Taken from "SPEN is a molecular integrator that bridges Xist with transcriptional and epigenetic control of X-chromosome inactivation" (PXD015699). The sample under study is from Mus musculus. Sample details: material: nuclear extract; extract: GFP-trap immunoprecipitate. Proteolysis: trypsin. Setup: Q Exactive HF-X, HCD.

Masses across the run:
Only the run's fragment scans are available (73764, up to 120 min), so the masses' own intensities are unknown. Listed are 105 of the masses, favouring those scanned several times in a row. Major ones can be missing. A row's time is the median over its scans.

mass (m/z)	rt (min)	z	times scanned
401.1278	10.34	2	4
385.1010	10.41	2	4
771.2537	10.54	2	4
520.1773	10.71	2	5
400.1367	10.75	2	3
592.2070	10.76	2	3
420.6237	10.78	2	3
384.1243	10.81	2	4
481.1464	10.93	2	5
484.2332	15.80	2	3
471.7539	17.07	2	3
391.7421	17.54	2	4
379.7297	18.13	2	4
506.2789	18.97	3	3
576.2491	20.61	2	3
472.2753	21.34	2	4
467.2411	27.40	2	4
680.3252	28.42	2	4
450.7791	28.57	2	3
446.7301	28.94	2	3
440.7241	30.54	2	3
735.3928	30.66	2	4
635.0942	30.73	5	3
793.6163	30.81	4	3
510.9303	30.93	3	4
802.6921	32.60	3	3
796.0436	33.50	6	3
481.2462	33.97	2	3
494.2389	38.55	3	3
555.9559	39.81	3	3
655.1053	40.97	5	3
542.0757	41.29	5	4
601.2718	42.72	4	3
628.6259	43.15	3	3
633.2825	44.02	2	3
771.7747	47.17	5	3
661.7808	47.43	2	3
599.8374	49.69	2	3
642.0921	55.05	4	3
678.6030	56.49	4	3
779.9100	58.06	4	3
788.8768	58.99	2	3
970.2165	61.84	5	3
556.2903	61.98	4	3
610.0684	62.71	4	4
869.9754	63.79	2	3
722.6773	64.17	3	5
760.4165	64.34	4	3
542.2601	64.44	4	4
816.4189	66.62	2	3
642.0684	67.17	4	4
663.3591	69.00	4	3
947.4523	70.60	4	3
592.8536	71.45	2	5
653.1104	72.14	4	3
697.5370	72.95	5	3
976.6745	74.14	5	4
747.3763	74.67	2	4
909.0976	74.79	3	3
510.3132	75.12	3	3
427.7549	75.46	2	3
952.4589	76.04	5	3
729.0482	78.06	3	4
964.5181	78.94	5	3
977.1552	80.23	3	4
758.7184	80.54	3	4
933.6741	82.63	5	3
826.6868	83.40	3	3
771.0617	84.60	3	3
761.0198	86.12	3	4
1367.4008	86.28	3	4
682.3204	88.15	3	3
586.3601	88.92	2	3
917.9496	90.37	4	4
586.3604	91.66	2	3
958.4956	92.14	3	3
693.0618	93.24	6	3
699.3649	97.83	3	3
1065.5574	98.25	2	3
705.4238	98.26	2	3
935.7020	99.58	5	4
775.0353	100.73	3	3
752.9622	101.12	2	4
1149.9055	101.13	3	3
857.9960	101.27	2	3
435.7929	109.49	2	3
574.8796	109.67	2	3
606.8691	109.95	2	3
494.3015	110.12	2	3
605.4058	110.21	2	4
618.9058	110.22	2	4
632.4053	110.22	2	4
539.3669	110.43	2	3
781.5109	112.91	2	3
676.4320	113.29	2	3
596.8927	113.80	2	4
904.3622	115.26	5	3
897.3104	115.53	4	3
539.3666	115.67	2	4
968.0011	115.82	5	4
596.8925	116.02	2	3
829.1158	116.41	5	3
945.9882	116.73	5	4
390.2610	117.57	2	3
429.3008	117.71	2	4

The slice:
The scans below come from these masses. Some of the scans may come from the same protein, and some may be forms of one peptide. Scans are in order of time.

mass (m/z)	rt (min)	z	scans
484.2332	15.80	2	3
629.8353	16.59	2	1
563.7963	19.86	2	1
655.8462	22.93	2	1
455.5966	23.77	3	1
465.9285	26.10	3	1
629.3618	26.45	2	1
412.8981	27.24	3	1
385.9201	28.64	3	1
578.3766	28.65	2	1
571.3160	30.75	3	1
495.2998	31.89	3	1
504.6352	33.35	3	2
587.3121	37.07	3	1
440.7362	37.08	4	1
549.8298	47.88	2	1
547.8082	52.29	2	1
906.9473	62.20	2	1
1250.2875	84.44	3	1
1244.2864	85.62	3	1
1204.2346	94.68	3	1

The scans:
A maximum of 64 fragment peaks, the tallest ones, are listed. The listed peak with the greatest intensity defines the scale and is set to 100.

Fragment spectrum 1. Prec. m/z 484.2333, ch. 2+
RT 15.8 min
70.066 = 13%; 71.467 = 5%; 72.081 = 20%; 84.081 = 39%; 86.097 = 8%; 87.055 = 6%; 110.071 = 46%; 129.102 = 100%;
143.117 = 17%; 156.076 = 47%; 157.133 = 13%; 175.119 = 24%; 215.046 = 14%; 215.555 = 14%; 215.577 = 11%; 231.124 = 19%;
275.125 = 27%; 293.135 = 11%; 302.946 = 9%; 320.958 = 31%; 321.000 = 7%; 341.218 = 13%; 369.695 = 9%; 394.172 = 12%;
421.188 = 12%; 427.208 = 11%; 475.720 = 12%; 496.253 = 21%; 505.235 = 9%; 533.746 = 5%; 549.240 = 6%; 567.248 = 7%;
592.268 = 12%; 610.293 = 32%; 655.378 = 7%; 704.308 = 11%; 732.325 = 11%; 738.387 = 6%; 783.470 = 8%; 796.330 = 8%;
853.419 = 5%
Explained peaks: [(84.081, "imm K-NH3"), (87.055, "a1"), (175.119, "y1"), (369.695, "y6++"), (427.208, "y7++"), (475.720, "precursor-NH3++"), (496.253, "y4"), (610.293, "y5"), (738.387, "y6"), (853.419, "y7")]
Candidates:
* NDKNSSFR (confidence 99%)

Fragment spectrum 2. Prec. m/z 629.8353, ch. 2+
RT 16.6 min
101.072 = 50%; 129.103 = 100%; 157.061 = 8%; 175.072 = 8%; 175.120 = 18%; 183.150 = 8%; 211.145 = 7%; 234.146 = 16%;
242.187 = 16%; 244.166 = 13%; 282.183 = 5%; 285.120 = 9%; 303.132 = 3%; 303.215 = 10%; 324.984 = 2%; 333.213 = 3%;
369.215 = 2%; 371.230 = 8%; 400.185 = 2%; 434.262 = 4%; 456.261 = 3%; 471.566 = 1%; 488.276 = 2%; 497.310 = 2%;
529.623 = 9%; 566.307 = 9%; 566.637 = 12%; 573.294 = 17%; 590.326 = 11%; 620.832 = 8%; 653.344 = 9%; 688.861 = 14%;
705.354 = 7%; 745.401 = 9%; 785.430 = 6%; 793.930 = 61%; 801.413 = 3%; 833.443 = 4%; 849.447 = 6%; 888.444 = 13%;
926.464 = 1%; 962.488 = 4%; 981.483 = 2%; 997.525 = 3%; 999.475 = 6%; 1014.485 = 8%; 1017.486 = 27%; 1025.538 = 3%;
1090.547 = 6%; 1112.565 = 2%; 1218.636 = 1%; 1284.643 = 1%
Explained peaks: [(129.103, "y1-H2O"), (234.146, "y2"), (242.187, "b2"), (333.213, "y3"), (371.230, "b3"), (434.262, "y4"), (573.294, "y10++"), (620.832, "precursor-H2O++"), (801.413, "y7"), (888.444, "y8"), (926.464, "b8"), (999.475, "y9-H2O"), (1017.486, "y9"), (1025.538, "b9"), (1112.565, "b10")]
Candidates:
* LKESTEHTVSK (confidence 99%)

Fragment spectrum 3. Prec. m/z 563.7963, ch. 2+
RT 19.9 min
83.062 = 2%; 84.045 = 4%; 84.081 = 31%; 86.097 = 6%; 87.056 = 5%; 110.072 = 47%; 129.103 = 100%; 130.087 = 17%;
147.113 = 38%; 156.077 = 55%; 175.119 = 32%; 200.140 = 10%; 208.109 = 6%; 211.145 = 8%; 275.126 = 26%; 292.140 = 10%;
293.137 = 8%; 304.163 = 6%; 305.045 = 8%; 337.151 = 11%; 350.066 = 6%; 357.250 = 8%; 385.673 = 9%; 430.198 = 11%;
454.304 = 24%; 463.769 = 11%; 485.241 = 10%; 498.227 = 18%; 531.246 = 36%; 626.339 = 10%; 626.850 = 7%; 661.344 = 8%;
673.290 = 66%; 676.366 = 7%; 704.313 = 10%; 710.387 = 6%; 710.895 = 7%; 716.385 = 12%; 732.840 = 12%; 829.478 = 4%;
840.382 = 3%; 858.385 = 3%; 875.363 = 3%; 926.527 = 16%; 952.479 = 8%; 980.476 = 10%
Explained peaks: [(84.045, "imm E-H2O"), (84.081, "imm K-NH3"), (86.097, "imm L/I"), (87.056, "imm N"), (129.103, "y1-H2O"), (130.087, "y1-NH3"), (147.113, "y1"), (337.151, "b6++"), (357.250, "y3"), (385.673, "b7++"), (430.198, "b4"), (454.304, "y4"), (673.290, "b6"), (952.479, "y9-H2O"), (980.476, "b9")]
Candidates:
* RESGENPPLK (confidence 90%)

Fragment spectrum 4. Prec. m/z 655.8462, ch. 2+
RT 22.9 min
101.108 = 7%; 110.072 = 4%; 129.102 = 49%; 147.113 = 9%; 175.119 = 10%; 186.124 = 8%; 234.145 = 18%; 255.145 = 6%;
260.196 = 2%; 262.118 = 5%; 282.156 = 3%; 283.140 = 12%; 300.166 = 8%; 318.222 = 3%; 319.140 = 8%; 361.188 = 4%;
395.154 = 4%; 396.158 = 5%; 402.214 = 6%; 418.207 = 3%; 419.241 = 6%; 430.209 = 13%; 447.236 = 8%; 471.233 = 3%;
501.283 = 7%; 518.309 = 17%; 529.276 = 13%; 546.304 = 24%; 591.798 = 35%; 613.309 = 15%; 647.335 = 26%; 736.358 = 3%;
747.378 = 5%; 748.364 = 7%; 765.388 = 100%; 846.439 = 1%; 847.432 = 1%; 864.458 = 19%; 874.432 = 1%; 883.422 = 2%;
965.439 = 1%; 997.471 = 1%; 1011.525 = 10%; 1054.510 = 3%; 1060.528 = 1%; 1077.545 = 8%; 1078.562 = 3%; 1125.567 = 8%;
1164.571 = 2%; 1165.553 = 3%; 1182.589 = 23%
Explained peaks: [(101.108, "a1"), (129.102, "y1-H2O"), (147.113, "y1"), (186.124, "b2"), (234.145, "y2"), (262.118, "internal NF"), (282.156, "b3-H2O"), (283.140, "b3-NH3"), (300.166, "b3"), (319.140, "internal GNF"), (361.188, "internal NFV"), (418.207, "internal GNFV"), (419.241, "a4"), (430.209, "b4-NH3"), (447.236, "b4"), (518.309, "a5"), (529.276, "b5-NH3"), (546.304, "b5"), (591.798, "y10++"), (647.335, "precursor-NH3++"), (747.378, "y6-H2O"), (748.364, "y6-NH3"), (765.388, "y6"), (846.439, "y7-H2O"), (847.432, "y7-NH3"), (864.458, "y7"), (1011.525, "y8"), (1060.528, "b9-NH3"), (1077.545, "b9"), (1125.567, "y9"), (1164.571, "b10"), (1165.553, "y10-NH3"), (1182.589, "y10")]
Candidates:
* KGNFVPYRDSK (confidence 99%)

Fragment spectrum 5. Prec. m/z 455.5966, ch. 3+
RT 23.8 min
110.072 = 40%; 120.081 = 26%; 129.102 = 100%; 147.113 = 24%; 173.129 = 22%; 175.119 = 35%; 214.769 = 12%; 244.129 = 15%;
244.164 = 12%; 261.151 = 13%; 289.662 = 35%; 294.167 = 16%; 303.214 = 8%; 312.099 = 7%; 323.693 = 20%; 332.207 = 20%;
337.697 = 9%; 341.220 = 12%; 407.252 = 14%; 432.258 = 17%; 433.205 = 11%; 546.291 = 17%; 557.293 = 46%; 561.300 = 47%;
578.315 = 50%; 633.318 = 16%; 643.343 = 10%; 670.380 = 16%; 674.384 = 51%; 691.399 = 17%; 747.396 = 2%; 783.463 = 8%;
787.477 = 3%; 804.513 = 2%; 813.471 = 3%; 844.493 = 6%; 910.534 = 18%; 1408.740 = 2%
Explained peaks: [(110.072, "imm H"), (129.102, "y1-H2O"), (147.113, "y1"), (261.151, "b4++"), (289.662, "b5++"), (294.167, "b2"), (303.214, "y2"), (337.697, "y5++"), (407.252, "b3"), (432.258, "y3"), (561.300, "y4"), (578.315, "b5"), (674.384, "y5"), (691.399, "b6"), (844.493, "y7")]
Candidates:
* RHLNGLLEERK (confidence 99%)

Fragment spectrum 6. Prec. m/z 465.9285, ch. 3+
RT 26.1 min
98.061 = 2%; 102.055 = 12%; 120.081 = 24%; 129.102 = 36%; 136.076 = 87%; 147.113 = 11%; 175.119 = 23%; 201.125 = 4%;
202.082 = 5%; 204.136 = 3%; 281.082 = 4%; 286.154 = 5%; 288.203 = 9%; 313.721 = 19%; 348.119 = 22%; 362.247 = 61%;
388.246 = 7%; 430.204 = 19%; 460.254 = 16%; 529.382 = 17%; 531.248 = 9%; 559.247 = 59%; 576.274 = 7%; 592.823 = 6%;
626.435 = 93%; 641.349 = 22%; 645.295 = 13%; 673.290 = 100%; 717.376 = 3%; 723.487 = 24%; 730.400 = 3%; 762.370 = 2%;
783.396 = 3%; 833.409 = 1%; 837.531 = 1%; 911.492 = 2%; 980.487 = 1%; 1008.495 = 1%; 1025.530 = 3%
Compared with scan 3, this peptide measures about 269.19 Da heavier. The peaks in common include that scan's b4, b6 and b9. Moved by the same mass: scan 3's y3 to 626.435 (y5 here), y4 to 723.487 (y6 here).
Explained peaks: [(102.055, "imm E"), (175.119, "y1"), (286.154, "b2"), (288.203, "y2"), (313.721, "y5++"), (362.247, "y6++"), (430.204, "b4"), (460.254, "precursor-NH3+++"), (529.382, "y4"), (531.248, "a5"), (559.247, "b5"), (626.435, "y5"), (645.295, "a6"), (673.290, "b6"), (723.487, "y6"), (837.531, "y7"), (980.487, "b9")]
Candidates:
* RESGENPPLKLR (confidence 99%)

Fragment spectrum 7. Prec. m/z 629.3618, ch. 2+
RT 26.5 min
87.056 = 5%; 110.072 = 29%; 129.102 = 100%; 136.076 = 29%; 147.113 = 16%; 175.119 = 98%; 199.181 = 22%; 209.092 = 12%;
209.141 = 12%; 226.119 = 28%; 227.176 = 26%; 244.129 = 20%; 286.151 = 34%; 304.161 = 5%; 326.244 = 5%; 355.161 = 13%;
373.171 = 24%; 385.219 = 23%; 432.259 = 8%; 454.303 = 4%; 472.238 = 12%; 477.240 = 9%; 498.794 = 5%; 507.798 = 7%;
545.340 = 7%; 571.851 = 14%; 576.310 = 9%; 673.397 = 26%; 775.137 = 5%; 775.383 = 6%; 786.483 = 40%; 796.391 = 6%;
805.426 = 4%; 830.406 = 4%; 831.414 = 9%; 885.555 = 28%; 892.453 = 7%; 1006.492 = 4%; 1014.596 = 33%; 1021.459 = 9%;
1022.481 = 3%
Explained peaks: [(175.119, "y1"), (226.119, "b2-H2O"), (244.129, "b2"), (286.151, "y2-H2O"), (304.161, "y2"), (355.161, "b3-H2O"), (373.171, "b3"), (432.259, "y3"), (454.303, "internal VIQL"), (472.238, "b4"), (498.794, "y8-H2O++"), (507.798, "y8++"), (545.340, "y4"), (571.851, "y9++"), (673.397, "y5"), (786.483, "y6"), (885.555, "y7"), (1014.596, "y8")]
Candidates:
* DKEVIQLKER (confidence 99%)

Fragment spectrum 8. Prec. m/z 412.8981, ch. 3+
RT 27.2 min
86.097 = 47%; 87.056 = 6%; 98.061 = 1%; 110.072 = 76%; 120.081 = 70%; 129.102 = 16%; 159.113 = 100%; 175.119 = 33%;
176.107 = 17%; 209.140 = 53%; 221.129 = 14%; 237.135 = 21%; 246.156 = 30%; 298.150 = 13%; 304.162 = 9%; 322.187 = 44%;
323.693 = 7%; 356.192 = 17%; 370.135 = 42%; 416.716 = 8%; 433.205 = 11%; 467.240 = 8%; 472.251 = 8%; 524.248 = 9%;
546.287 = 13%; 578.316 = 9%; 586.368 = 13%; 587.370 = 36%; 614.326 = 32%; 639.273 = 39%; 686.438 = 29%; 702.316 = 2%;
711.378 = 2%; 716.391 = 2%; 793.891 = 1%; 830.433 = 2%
Against scan 5, the neutral mass is about 128.10 Da lighter. Shared peaks include that scan's b5. Shifted by that mass: scan 5's y2 to 175.119 (y1 here), y3 to 304.162 (y2 here), y4 to 433.205 (y3 here), y5 to 546.287 (y4 here), y7 to 716.391 (y6 here).
Explained peaks: [(86.097, "imm L/I"), (87.056, "imm N"), (110.072, "imm H"), (175.119, "y1"), (304.162, "y2"), (433.205, "y3"), (546.287, "y4"), (578.316, "b5"), (716.391, "y6"), (830.433, "y7")]
Candidates:
* RHLNGLLEER (confidence 99%)

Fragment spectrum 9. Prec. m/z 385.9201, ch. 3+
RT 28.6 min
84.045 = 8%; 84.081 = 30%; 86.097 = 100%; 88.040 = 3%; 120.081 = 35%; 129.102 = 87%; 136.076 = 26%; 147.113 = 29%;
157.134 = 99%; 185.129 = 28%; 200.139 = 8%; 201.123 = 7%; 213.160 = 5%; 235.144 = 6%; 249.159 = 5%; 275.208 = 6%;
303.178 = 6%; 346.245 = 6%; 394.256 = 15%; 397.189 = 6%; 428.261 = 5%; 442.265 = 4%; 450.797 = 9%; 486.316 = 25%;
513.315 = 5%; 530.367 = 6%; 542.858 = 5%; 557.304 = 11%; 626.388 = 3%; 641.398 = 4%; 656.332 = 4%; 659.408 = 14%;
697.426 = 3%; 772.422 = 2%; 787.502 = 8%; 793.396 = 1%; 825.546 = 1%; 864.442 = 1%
Explained peaks: [(84.045, "imm E-H2O"), (84.081, "imm K-NH3"), (86.097, "imm L/I"), (129.102, "y1-H2O"), (147.113, "y1"), (157.134, "a2"), (185.129, "b2"), (200.139, "internal AK"), (275.208, "y2"), (346.245, "y3"), (394.256, "y7++"), (442.265, "internal ALKE"), (450.797, "y8++"), (486.316, "y9++"), (530.367, "y5"), (542.858, "y10++"), (626.388, "b6"), (641.398, "y6-H2O"), (659.408, "y6"), (697.426, "b7"), (787.502, "y7")]
Candidates:
* ALALKEALAKK (confidence 99%)

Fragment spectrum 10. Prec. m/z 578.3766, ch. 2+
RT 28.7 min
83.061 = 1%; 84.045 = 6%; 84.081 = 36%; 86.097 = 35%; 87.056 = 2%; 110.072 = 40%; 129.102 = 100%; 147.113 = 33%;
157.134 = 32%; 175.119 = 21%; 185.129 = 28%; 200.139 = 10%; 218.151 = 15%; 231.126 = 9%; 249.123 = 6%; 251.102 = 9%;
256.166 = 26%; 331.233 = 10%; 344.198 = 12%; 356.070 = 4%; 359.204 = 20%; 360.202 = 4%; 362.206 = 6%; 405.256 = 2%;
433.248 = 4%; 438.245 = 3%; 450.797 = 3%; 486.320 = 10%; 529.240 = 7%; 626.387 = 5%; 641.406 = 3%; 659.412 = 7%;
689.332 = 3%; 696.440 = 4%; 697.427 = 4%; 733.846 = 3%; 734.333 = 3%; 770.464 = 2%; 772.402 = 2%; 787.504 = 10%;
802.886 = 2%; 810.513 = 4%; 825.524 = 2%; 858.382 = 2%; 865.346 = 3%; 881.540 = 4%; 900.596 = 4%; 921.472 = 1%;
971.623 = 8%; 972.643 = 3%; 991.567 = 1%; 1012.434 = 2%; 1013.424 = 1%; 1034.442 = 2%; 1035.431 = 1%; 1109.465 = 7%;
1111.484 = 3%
The same neutral mass as scan 9, in a different charge state and at about the same time. The peaks in common include scan 9's b2, b6, b7, y1, y6, y7, y8++ and y9++.
Explained peaks: [(84.045, "imm E-H2O"), (84.081, "imm K-NH3"), (86.097, "imm L/I"), (129.102, "y1-H2O"), (147.113, "y1"), (157.134, "a2"), (185.129, "b2"), (256.166, "b3"), (450.797, "y8++"), (486.320, "y9++"), (626.387, "b6"), (641.406, "y6-H2O"), (659.412, "y6"), (697.427, "b7"), (787.504, "y7"), (810.513, "b8"), (881.540, "b9"), (900.596, "y8"), (971.623, "y9")]
Candidates:
* ALALKEALAKK (confidence 99%)

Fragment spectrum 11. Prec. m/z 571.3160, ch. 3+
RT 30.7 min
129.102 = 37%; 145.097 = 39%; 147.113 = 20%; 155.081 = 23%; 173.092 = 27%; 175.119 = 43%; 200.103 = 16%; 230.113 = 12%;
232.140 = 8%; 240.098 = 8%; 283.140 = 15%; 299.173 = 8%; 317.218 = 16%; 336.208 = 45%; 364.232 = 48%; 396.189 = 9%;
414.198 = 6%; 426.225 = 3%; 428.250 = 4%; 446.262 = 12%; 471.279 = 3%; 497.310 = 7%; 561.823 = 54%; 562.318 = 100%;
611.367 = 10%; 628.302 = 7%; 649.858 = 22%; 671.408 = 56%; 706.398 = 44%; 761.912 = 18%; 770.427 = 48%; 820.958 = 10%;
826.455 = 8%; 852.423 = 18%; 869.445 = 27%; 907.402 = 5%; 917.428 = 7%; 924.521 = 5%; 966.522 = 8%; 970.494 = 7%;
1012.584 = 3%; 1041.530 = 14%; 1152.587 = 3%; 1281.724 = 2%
Explained peaks: [(129.102, "y1-H2O"), (145.097, "a2"), (147.113, "y1"), (155.081, "b2-H2O"), (173.092, "b2"), (230.113, "internal TQ"), (283.140, "b3-H2O"), (317.218, "y3"), (336.208, "y6++"), (428.250, "y4-H2O"), (446.262, "y4"), (649.858, "y11++"), (671.408, "y6"), (706.398, "y12++"), (761.912, "y13-NH3++"), (770.427, "y13++"), (820.958, "y14++"), (1041.530, "b9")]
Candidates:
* ATQINIREDPKEGIK (confidence 99%)

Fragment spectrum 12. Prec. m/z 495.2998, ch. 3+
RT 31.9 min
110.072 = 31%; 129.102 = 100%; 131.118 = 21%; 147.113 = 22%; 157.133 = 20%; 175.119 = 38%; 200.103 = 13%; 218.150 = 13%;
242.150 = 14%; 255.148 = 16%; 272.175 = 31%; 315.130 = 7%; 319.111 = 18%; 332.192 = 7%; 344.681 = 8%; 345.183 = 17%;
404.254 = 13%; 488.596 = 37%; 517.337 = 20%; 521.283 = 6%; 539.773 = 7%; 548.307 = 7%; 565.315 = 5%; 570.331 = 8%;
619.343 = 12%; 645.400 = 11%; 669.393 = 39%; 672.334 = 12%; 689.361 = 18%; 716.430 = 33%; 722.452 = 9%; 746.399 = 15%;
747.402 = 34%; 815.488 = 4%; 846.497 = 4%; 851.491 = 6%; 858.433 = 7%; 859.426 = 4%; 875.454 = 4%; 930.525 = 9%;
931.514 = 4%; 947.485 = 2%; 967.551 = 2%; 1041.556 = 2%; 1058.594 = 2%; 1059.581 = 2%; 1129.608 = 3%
Explained peaks: [(129.102, "y1-H2O"), (147.113, "y1"), (315.130, "internal AQD"), (404.254, "y3"), (517.337, "y4"), (521.283, "y9-NH3++"), (565.315, "y10++"), (645.400, "y5"), (669.393, "b6"), (716.430, "y6"), (815.488, "y7"), (930.525, "y8"), (967.551, "b9"), (1041.556, "y9-NH3"), (1058.594, "y9"), (1129.608, "y10")]
Candidates:
* KILAQDVAQLKEK (confidence 99%)

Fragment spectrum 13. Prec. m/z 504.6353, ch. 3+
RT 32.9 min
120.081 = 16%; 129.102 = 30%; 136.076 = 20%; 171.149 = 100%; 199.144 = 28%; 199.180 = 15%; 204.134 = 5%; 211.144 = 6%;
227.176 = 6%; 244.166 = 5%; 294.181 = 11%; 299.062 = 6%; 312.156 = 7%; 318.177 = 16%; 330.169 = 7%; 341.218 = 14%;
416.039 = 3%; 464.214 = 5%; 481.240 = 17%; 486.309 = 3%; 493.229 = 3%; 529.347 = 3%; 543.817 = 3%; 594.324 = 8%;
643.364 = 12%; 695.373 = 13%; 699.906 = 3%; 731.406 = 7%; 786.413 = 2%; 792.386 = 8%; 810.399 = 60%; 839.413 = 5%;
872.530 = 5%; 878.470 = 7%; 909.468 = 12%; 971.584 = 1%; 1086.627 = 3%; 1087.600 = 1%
Explained peaks: [(199.180, "a2"), (227.176, "b2"), (486.309, "y8++"), (543.817, "y9++"), (643.364, "y11++"), (699.906, "y12++"), (872.530, "y7"), (1086.627, "y9")]
Candidates:
* ILAQDVAQLKEKR (confidence 90%)

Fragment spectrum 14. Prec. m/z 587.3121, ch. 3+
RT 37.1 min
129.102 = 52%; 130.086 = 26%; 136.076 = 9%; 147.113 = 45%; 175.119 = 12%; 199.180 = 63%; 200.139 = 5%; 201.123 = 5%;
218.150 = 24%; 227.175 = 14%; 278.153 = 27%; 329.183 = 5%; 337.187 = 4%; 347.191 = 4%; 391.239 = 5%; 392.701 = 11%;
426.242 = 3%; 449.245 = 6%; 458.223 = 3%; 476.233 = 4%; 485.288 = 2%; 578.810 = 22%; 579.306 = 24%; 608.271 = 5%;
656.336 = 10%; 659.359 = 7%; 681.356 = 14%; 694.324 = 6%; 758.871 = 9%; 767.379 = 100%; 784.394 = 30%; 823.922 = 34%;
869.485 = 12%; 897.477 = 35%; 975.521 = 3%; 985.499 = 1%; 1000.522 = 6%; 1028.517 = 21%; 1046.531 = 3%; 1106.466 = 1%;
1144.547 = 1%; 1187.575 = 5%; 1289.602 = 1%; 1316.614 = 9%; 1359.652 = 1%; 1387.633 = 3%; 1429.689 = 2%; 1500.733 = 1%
Explained peaks: [(129.102, "y1-H2O"), (130.086, "y1-NH3"), (147.113, "y1"), (199.180, "a2"), (200.139, "y2-H2O"), (201.123, "y2-NH3"), (218.150, "y2"), (227.175, "b2"), (329.183, "y3-H2O"), (347.191, "y3"), (458.223, "y4-H2O"), (476.233, "y4"), (681.356, "y11++"), (758.871, "y13-NH3++"), (767.379, "y13++"), (823.922, "y14++"), (975.521, "y8")]
Candidates:
* LLGDEEKRPFVEEAK (confidence 99%)

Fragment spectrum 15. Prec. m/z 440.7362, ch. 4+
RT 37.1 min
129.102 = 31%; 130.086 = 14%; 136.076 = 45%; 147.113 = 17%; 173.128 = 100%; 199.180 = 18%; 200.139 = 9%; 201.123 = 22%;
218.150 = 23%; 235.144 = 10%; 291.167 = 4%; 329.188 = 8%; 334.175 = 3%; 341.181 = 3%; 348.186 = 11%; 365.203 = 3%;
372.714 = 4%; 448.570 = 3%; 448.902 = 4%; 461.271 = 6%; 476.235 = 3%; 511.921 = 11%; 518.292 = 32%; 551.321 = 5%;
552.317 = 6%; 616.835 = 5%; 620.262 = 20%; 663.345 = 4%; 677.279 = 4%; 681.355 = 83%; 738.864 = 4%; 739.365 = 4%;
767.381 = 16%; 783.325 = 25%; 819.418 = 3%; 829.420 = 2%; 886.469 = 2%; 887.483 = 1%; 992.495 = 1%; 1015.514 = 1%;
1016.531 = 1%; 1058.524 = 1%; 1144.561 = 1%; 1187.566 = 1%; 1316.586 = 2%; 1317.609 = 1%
The same neutral mass as scan 14, at another charge and at about the same time. Shared peaks include that scan's y1, y2, y4, y11++ and y13++.
Explained peaks: [(129.102, "y1-H2O"), (130.086, "y1-NH3"), (147.113, "y1"), (199.180, "a2"), (200.139, "y2-H2O"), (201.123, "y2-NH3"), (218.150, "y2"), (476.235, "y4"), (511.921, "y13+++"), (552.317, "y9++"), (616.835, "y10++"), (681.355, "y11++"), (738.864, "y12++"), (739.365, "y12++ 13C"), (767.381, "y13++"), (819.418, "y7")]
Candidates:
* LLGDEEKRPFVEEAK (confidence 99%)

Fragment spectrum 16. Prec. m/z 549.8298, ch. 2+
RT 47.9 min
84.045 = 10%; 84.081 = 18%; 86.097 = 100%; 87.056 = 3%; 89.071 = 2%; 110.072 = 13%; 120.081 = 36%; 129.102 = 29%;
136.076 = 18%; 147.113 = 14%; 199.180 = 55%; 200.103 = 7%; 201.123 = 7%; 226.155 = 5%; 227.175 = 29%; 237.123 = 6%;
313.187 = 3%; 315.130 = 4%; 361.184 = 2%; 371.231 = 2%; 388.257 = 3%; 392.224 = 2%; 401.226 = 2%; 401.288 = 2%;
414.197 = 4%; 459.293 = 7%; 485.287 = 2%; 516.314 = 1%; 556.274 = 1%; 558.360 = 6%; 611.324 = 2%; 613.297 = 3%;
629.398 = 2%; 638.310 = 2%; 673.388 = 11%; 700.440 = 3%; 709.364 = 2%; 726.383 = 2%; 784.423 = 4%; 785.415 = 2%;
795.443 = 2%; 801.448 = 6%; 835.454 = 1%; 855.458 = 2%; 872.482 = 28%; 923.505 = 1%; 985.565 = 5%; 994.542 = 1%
Relative to scan 13, the neutral mass is about 413.24 Da lighter. Shared peaks include that scan's b2. Moved by the same mass: that scan's y7 to 459.293 (y4 here), y9 to 673.388 (y6 here).
Explained peaks: [(84.045, "imm Q-NH3"), (84.081, "imm K-NH3"), (86.097, "imm L/I"), (129.102, "y1-H2O"), (147.113, "y1"), (199.180, "a2"), (200.103, "internal AQ"), (227.175, "b2"), (313.187, "internal LAQ"), (315.130, "internal AQD"), (371.231, "y3-NH3"), (388.257, "y3"), (392.224, "y7-H2O++"), (401.226, "y7++"), (414.197, "internal AQDV"), (459.293, "y4"), (558.360, "y5"), (673.388, "y6"), (784.423, "y7-NH3"), (801.448, "y7"), (855.458, "y8-NH3"), (872.482, "y8"), (985.565, "y9")]
Candidates:
* ILAQDVAQLK (confidence 99%)

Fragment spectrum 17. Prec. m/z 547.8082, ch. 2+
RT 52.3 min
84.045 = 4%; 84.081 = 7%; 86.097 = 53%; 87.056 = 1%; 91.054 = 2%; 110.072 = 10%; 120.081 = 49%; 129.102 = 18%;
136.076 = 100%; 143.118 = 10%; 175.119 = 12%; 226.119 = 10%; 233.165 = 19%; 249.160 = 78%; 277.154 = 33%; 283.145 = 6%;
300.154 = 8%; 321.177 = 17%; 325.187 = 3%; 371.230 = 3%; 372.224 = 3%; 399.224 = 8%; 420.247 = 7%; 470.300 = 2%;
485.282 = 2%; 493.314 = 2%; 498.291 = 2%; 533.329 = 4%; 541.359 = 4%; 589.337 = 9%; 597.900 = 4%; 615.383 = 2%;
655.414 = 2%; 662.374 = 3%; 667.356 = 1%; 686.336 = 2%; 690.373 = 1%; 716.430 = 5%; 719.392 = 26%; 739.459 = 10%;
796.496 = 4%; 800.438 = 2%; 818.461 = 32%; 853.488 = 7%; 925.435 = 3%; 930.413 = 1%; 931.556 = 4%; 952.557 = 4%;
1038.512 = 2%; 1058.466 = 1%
Explained peaks: [(84.045, "imm E-H2O"), (84.081, "imm K-NH3"), (86.097, "imm L/I"), (129.102, "y1-H2O"), (136.076, "imm Y"), (249.160, "a2"), (277.154, "b2"), (300.154, "internal GEL"), (321.177, "y3"), (399.224, "internal LVGE"), (420.247, "y4"), (533.329, "y5"), (662.374, "y6"), (719.392, "y7"), (818.461, "y8"), (931.556, "y9")]
Candidates:
* YLVGELVSSK (confidence 99%)

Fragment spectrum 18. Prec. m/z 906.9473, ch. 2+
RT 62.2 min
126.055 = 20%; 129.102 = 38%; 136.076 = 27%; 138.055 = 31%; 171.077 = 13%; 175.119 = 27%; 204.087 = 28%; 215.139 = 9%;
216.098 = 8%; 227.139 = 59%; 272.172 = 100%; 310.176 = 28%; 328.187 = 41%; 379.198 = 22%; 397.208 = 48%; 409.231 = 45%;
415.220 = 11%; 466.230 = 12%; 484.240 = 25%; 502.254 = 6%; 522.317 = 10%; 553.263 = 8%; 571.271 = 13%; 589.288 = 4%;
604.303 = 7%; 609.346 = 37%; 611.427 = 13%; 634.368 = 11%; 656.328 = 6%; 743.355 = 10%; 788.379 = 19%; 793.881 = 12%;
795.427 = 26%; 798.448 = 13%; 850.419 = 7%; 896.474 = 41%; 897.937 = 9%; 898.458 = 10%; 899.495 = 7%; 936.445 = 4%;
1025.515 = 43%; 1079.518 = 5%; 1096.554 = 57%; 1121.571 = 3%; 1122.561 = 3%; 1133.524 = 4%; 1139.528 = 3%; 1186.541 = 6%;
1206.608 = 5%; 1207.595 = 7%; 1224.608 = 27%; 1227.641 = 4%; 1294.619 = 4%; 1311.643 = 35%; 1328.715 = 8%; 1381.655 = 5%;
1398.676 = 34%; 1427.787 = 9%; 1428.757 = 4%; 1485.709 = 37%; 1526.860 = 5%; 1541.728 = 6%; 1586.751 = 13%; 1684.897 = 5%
Explained peaks: [(175.119, "y1"), (215.139, "internal LT"), (216.098, "internal SQ"), (227.139, "b2"), (272.172, "y2"), (310.176, "b3-H2O"), (328.187, "b3"), (397.208, "b4-H2O"), (409.231, "y3"), (415.220, "b4"), (484.240, "b5-H2O"), (502.254, "b5"), (522.317, "y4"), (571.271, "b6-H2O"), (589.288, "b6"), (609.346, "y5"), (656.328, "y11++"), (743.355, "y13++"), (788.379, "b8"), (793.881, "y14++"), (795.427, "y6"), (850.419, "y15++"), (896.474, "y7"), (897.937, "precursor-H2O++"), (1025.515, "y8"), (1079.518, "y9-NH3"), (1096.554, "y9"), (1186.541, "b11-H2O"), (1206.608, "y10-H2O"), (1207.595, "y10-NH3"), (1224.608, "y10"), (1294.619, "y11-NH3"), (1311.643, "y11"), (1381.655, "y12-NH3"), (1398.676, "y12"), (1485.709, "y13"), (1541.728, "b14"), (1586.751, "y14")]
Candidates:
* (ac)-ALTSSSQAETWSLHPR (confidence 99%)

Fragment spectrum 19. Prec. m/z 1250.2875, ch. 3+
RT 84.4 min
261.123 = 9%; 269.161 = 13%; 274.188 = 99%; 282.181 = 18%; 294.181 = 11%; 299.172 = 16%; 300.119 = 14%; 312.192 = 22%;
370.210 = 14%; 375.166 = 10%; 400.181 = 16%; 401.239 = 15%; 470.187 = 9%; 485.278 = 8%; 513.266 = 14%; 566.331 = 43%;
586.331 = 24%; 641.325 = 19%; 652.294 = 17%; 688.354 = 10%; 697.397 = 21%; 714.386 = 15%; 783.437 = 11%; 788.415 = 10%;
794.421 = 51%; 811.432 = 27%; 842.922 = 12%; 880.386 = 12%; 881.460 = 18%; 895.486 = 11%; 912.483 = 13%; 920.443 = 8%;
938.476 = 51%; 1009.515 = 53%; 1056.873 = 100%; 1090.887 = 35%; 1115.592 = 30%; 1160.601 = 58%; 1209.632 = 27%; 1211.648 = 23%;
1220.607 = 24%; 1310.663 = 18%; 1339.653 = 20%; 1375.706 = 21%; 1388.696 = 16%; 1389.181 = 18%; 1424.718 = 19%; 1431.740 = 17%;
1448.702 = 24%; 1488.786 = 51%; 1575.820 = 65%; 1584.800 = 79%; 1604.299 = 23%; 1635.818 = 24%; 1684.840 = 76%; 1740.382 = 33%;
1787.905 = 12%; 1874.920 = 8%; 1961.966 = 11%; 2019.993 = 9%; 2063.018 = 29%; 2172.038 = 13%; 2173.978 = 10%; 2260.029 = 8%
Explained peaks: [(269.161, "y2"), (299.172, "b3"), (300.119, "internal SPD"), (370.210, "y3"), (375.166, "internal PYN"), (566.331, "y5"), (688.354, "b12++"), (697.397, "b6"), (788.415, "b14++"), (842.922, "y16++"), (881.460, "y8"), (938.476, "y9"), (1009.515, "y10"), (1115.592, "b10"), (1209.632, "y12"), (1375.706, "b12"), (1424.718, "y14"), (1488.786, "b13"), (1575.820, "b14"), (1684.840, "y16"), (1787.905, "b16"), (1874.920, "b17"), (1961.966, "b18"), (2063.018, "b19"), (2172.038, "y21")]
Candidates:
* LQGELRPSFSPYLSPDSSTPYNTSLAGAPM(ox)PVTHL at M+2 (confidence 98%)

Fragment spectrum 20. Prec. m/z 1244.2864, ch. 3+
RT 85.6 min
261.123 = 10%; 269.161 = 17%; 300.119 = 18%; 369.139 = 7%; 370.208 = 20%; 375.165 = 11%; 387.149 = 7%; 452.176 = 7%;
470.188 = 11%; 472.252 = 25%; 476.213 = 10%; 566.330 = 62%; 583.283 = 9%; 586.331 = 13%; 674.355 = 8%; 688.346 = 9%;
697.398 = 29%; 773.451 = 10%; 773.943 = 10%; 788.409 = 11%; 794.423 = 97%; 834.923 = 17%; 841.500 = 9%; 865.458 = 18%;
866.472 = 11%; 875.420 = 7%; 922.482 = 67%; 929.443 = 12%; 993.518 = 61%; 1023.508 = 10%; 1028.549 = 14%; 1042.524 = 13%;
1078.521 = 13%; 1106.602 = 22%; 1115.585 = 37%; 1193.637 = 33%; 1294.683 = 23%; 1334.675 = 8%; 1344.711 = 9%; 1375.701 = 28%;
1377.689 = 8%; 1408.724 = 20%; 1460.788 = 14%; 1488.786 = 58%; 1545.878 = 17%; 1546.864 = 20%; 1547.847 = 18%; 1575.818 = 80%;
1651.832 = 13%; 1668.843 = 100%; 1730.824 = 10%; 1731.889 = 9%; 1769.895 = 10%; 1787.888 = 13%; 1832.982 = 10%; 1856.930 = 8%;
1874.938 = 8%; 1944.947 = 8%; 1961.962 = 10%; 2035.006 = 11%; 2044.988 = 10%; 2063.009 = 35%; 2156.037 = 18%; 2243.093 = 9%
Explained peaks: [(261.123, "internal PY"), (269.161, "y2"), (300.119, "internal SPD"), (370.208, "y3"), (375.165, "internal PYN"), (387.149, "internal SPDS"), (476.213, "internal TPYN"), (566.330, "y5"), (697.398, "b6"), (788.409, "b14++"), (794.423, "y7"), (834.923, "y16++"), (865.458, "y8"), (922.482, "y9"), (993.518, "y10"), (1028.549, "b9"), (1078.521, "y21++"), (1106.602, "y11"), (1115.585, "b10"), (1193.637, "y12"), (1294.683, "y13"), (1375.701, "b12"), (1408.724, "y14"), (1460.788, "a13"), (1488.786, "b13"), (1575.818, "b14"), (1668.843, "y16"), (1769.895, "y17"), (1787.888, "b16"), (1856.930, "y18"), (1874.938, "b17"), (1944.947, "b18-NH3"), (1961.962, "b18"), (2035.006, "a19"), (2044.988, "b19-H2O"), (2063.009, "b19"), (2156.037, "y21")]
Candidates:
* LQGELRPSFSPYLSPDSSTPYNTSLAGAPMPVTHL (confidence 99%)

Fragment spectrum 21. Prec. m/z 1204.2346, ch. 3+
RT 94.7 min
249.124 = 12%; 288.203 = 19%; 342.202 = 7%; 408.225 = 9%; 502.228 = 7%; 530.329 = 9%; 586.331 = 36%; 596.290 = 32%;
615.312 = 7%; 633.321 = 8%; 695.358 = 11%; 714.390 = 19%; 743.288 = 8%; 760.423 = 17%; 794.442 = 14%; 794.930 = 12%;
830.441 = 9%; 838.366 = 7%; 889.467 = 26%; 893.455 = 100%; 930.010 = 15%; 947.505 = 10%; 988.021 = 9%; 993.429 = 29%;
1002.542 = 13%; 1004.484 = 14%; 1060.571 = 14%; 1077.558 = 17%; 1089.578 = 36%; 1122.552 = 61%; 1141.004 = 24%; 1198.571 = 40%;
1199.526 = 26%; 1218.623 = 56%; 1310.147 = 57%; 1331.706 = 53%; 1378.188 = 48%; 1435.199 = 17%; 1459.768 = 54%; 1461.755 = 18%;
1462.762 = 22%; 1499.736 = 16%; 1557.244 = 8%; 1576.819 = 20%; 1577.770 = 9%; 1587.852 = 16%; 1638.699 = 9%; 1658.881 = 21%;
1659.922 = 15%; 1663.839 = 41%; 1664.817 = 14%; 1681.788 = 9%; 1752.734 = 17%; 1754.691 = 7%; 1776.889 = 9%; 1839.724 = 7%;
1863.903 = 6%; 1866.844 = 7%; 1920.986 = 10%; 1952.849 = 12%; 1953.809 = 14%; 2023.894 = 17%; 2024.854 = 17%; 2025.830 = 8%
Explained peaks: [(249.124, "b2"), (288.203, "y2"), (530.329, "y4"), (743.288, "b6"), (760.423, "y6"), (794.442, "y13++"), (838.366, "b7-H2O"), (889.467, "y7"), (930.010, "y16++"), (993.429, "b8"), (1002.542, "y8"), (1089.578, "y9"), (1198.571, "precursor-NH3+++"), (1218.623, "y10"), (1331.706, "y11"), (1378.188, "y25++"), (1459.768, "y12"), (1587.852, "y13"), (1658.881, "y14"), (1681.788, "y30++"), (1839.724, "b17"), (1952.849, "b18")]
Candidates:
* TFSYDEIHGQDSGAEDSIAKQIESLETELELR (confidence 99%)
Likely co-fragmented peptide: LLDFGSLSNLQVTQPTVGMNFK [z=2] - b3 342.202, y3 408.225, y5 596.290, b6 633.321, y6 695.358, y8 893.455, b10 1060.571, y14 1576.819, y15 1663.839, y18 1920.986

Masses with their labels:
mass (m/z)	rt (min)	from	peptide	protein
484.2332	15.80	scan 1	NDKNSSFR	Kif4
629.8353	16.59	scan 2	LKESTEHTVSK	Kif4
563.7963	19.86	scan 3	RESGENPPLK	Kif4
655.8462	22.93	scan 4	KGNFVPYRDSK	Kif4
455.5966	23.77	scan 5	RHLNGLLEERK	Kif4
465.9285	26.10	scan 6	RESGENPPLKLR	Kif4
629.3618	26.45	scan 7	DKEVIQLKER	Kif4
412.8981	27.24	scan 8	RHLNGLLEER	Kif4
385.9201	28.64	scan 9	ALALKEALAKK	Kif4
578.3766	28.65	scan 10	ALALKEALAKK	Kif4
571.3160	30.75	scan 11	ATQINIREDPKEGIK	Kif4
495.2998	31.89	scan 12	KILAQDVAQLKEK	Kif4
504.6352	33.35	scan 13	ILAQDVAQLKEKR	Kif4
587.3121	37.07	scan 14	LLGDEEKRPFVEEAK	Sox15
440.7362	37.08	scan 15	LLGDEEKRPFVEEAK	Sox15
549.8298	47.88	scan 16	ILAQDVAQLK	Kif4
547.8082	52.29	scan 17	YLVGELVSSK	Kif4
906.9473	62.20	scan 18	(ac)-ALTSSSQAETWSLHPR	Sox15
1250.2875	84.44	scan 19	LQGELRPSFSPYLSPDSSTPYNTSLAGAPM(ox)PVTHL at M+2	Sox15
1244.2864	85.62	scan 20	LQGELRPSFSPYLSPDSSTPYNTSLAGAPMPVTHL	Sox15
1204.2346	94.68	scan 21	TFSYDEIHGQDSGAEDSIAKQIESLETELELR	Kif4

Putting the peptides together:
- Scans 1, 2, 3, 4, 5, 6, 7, 8, 9, 10, 11, 12, 13, 16, 17 and 21: 15 peptides of Chromosome-associated kinesin KIF4 (Kif4, P33174). These scans cover residues 159-173, 227-234, 283-293, 533-543, 626-636, 670-679, 763-797, 800-831 and 870-879 of its 1231 residues.
- Scans 14, 15, 18, 19 and 20: 3 peptides of Transcription factor SOX-15 (Sox15, P43267). These scans cover residues 2-17, 87-101 and 197-231 of its 231 residues.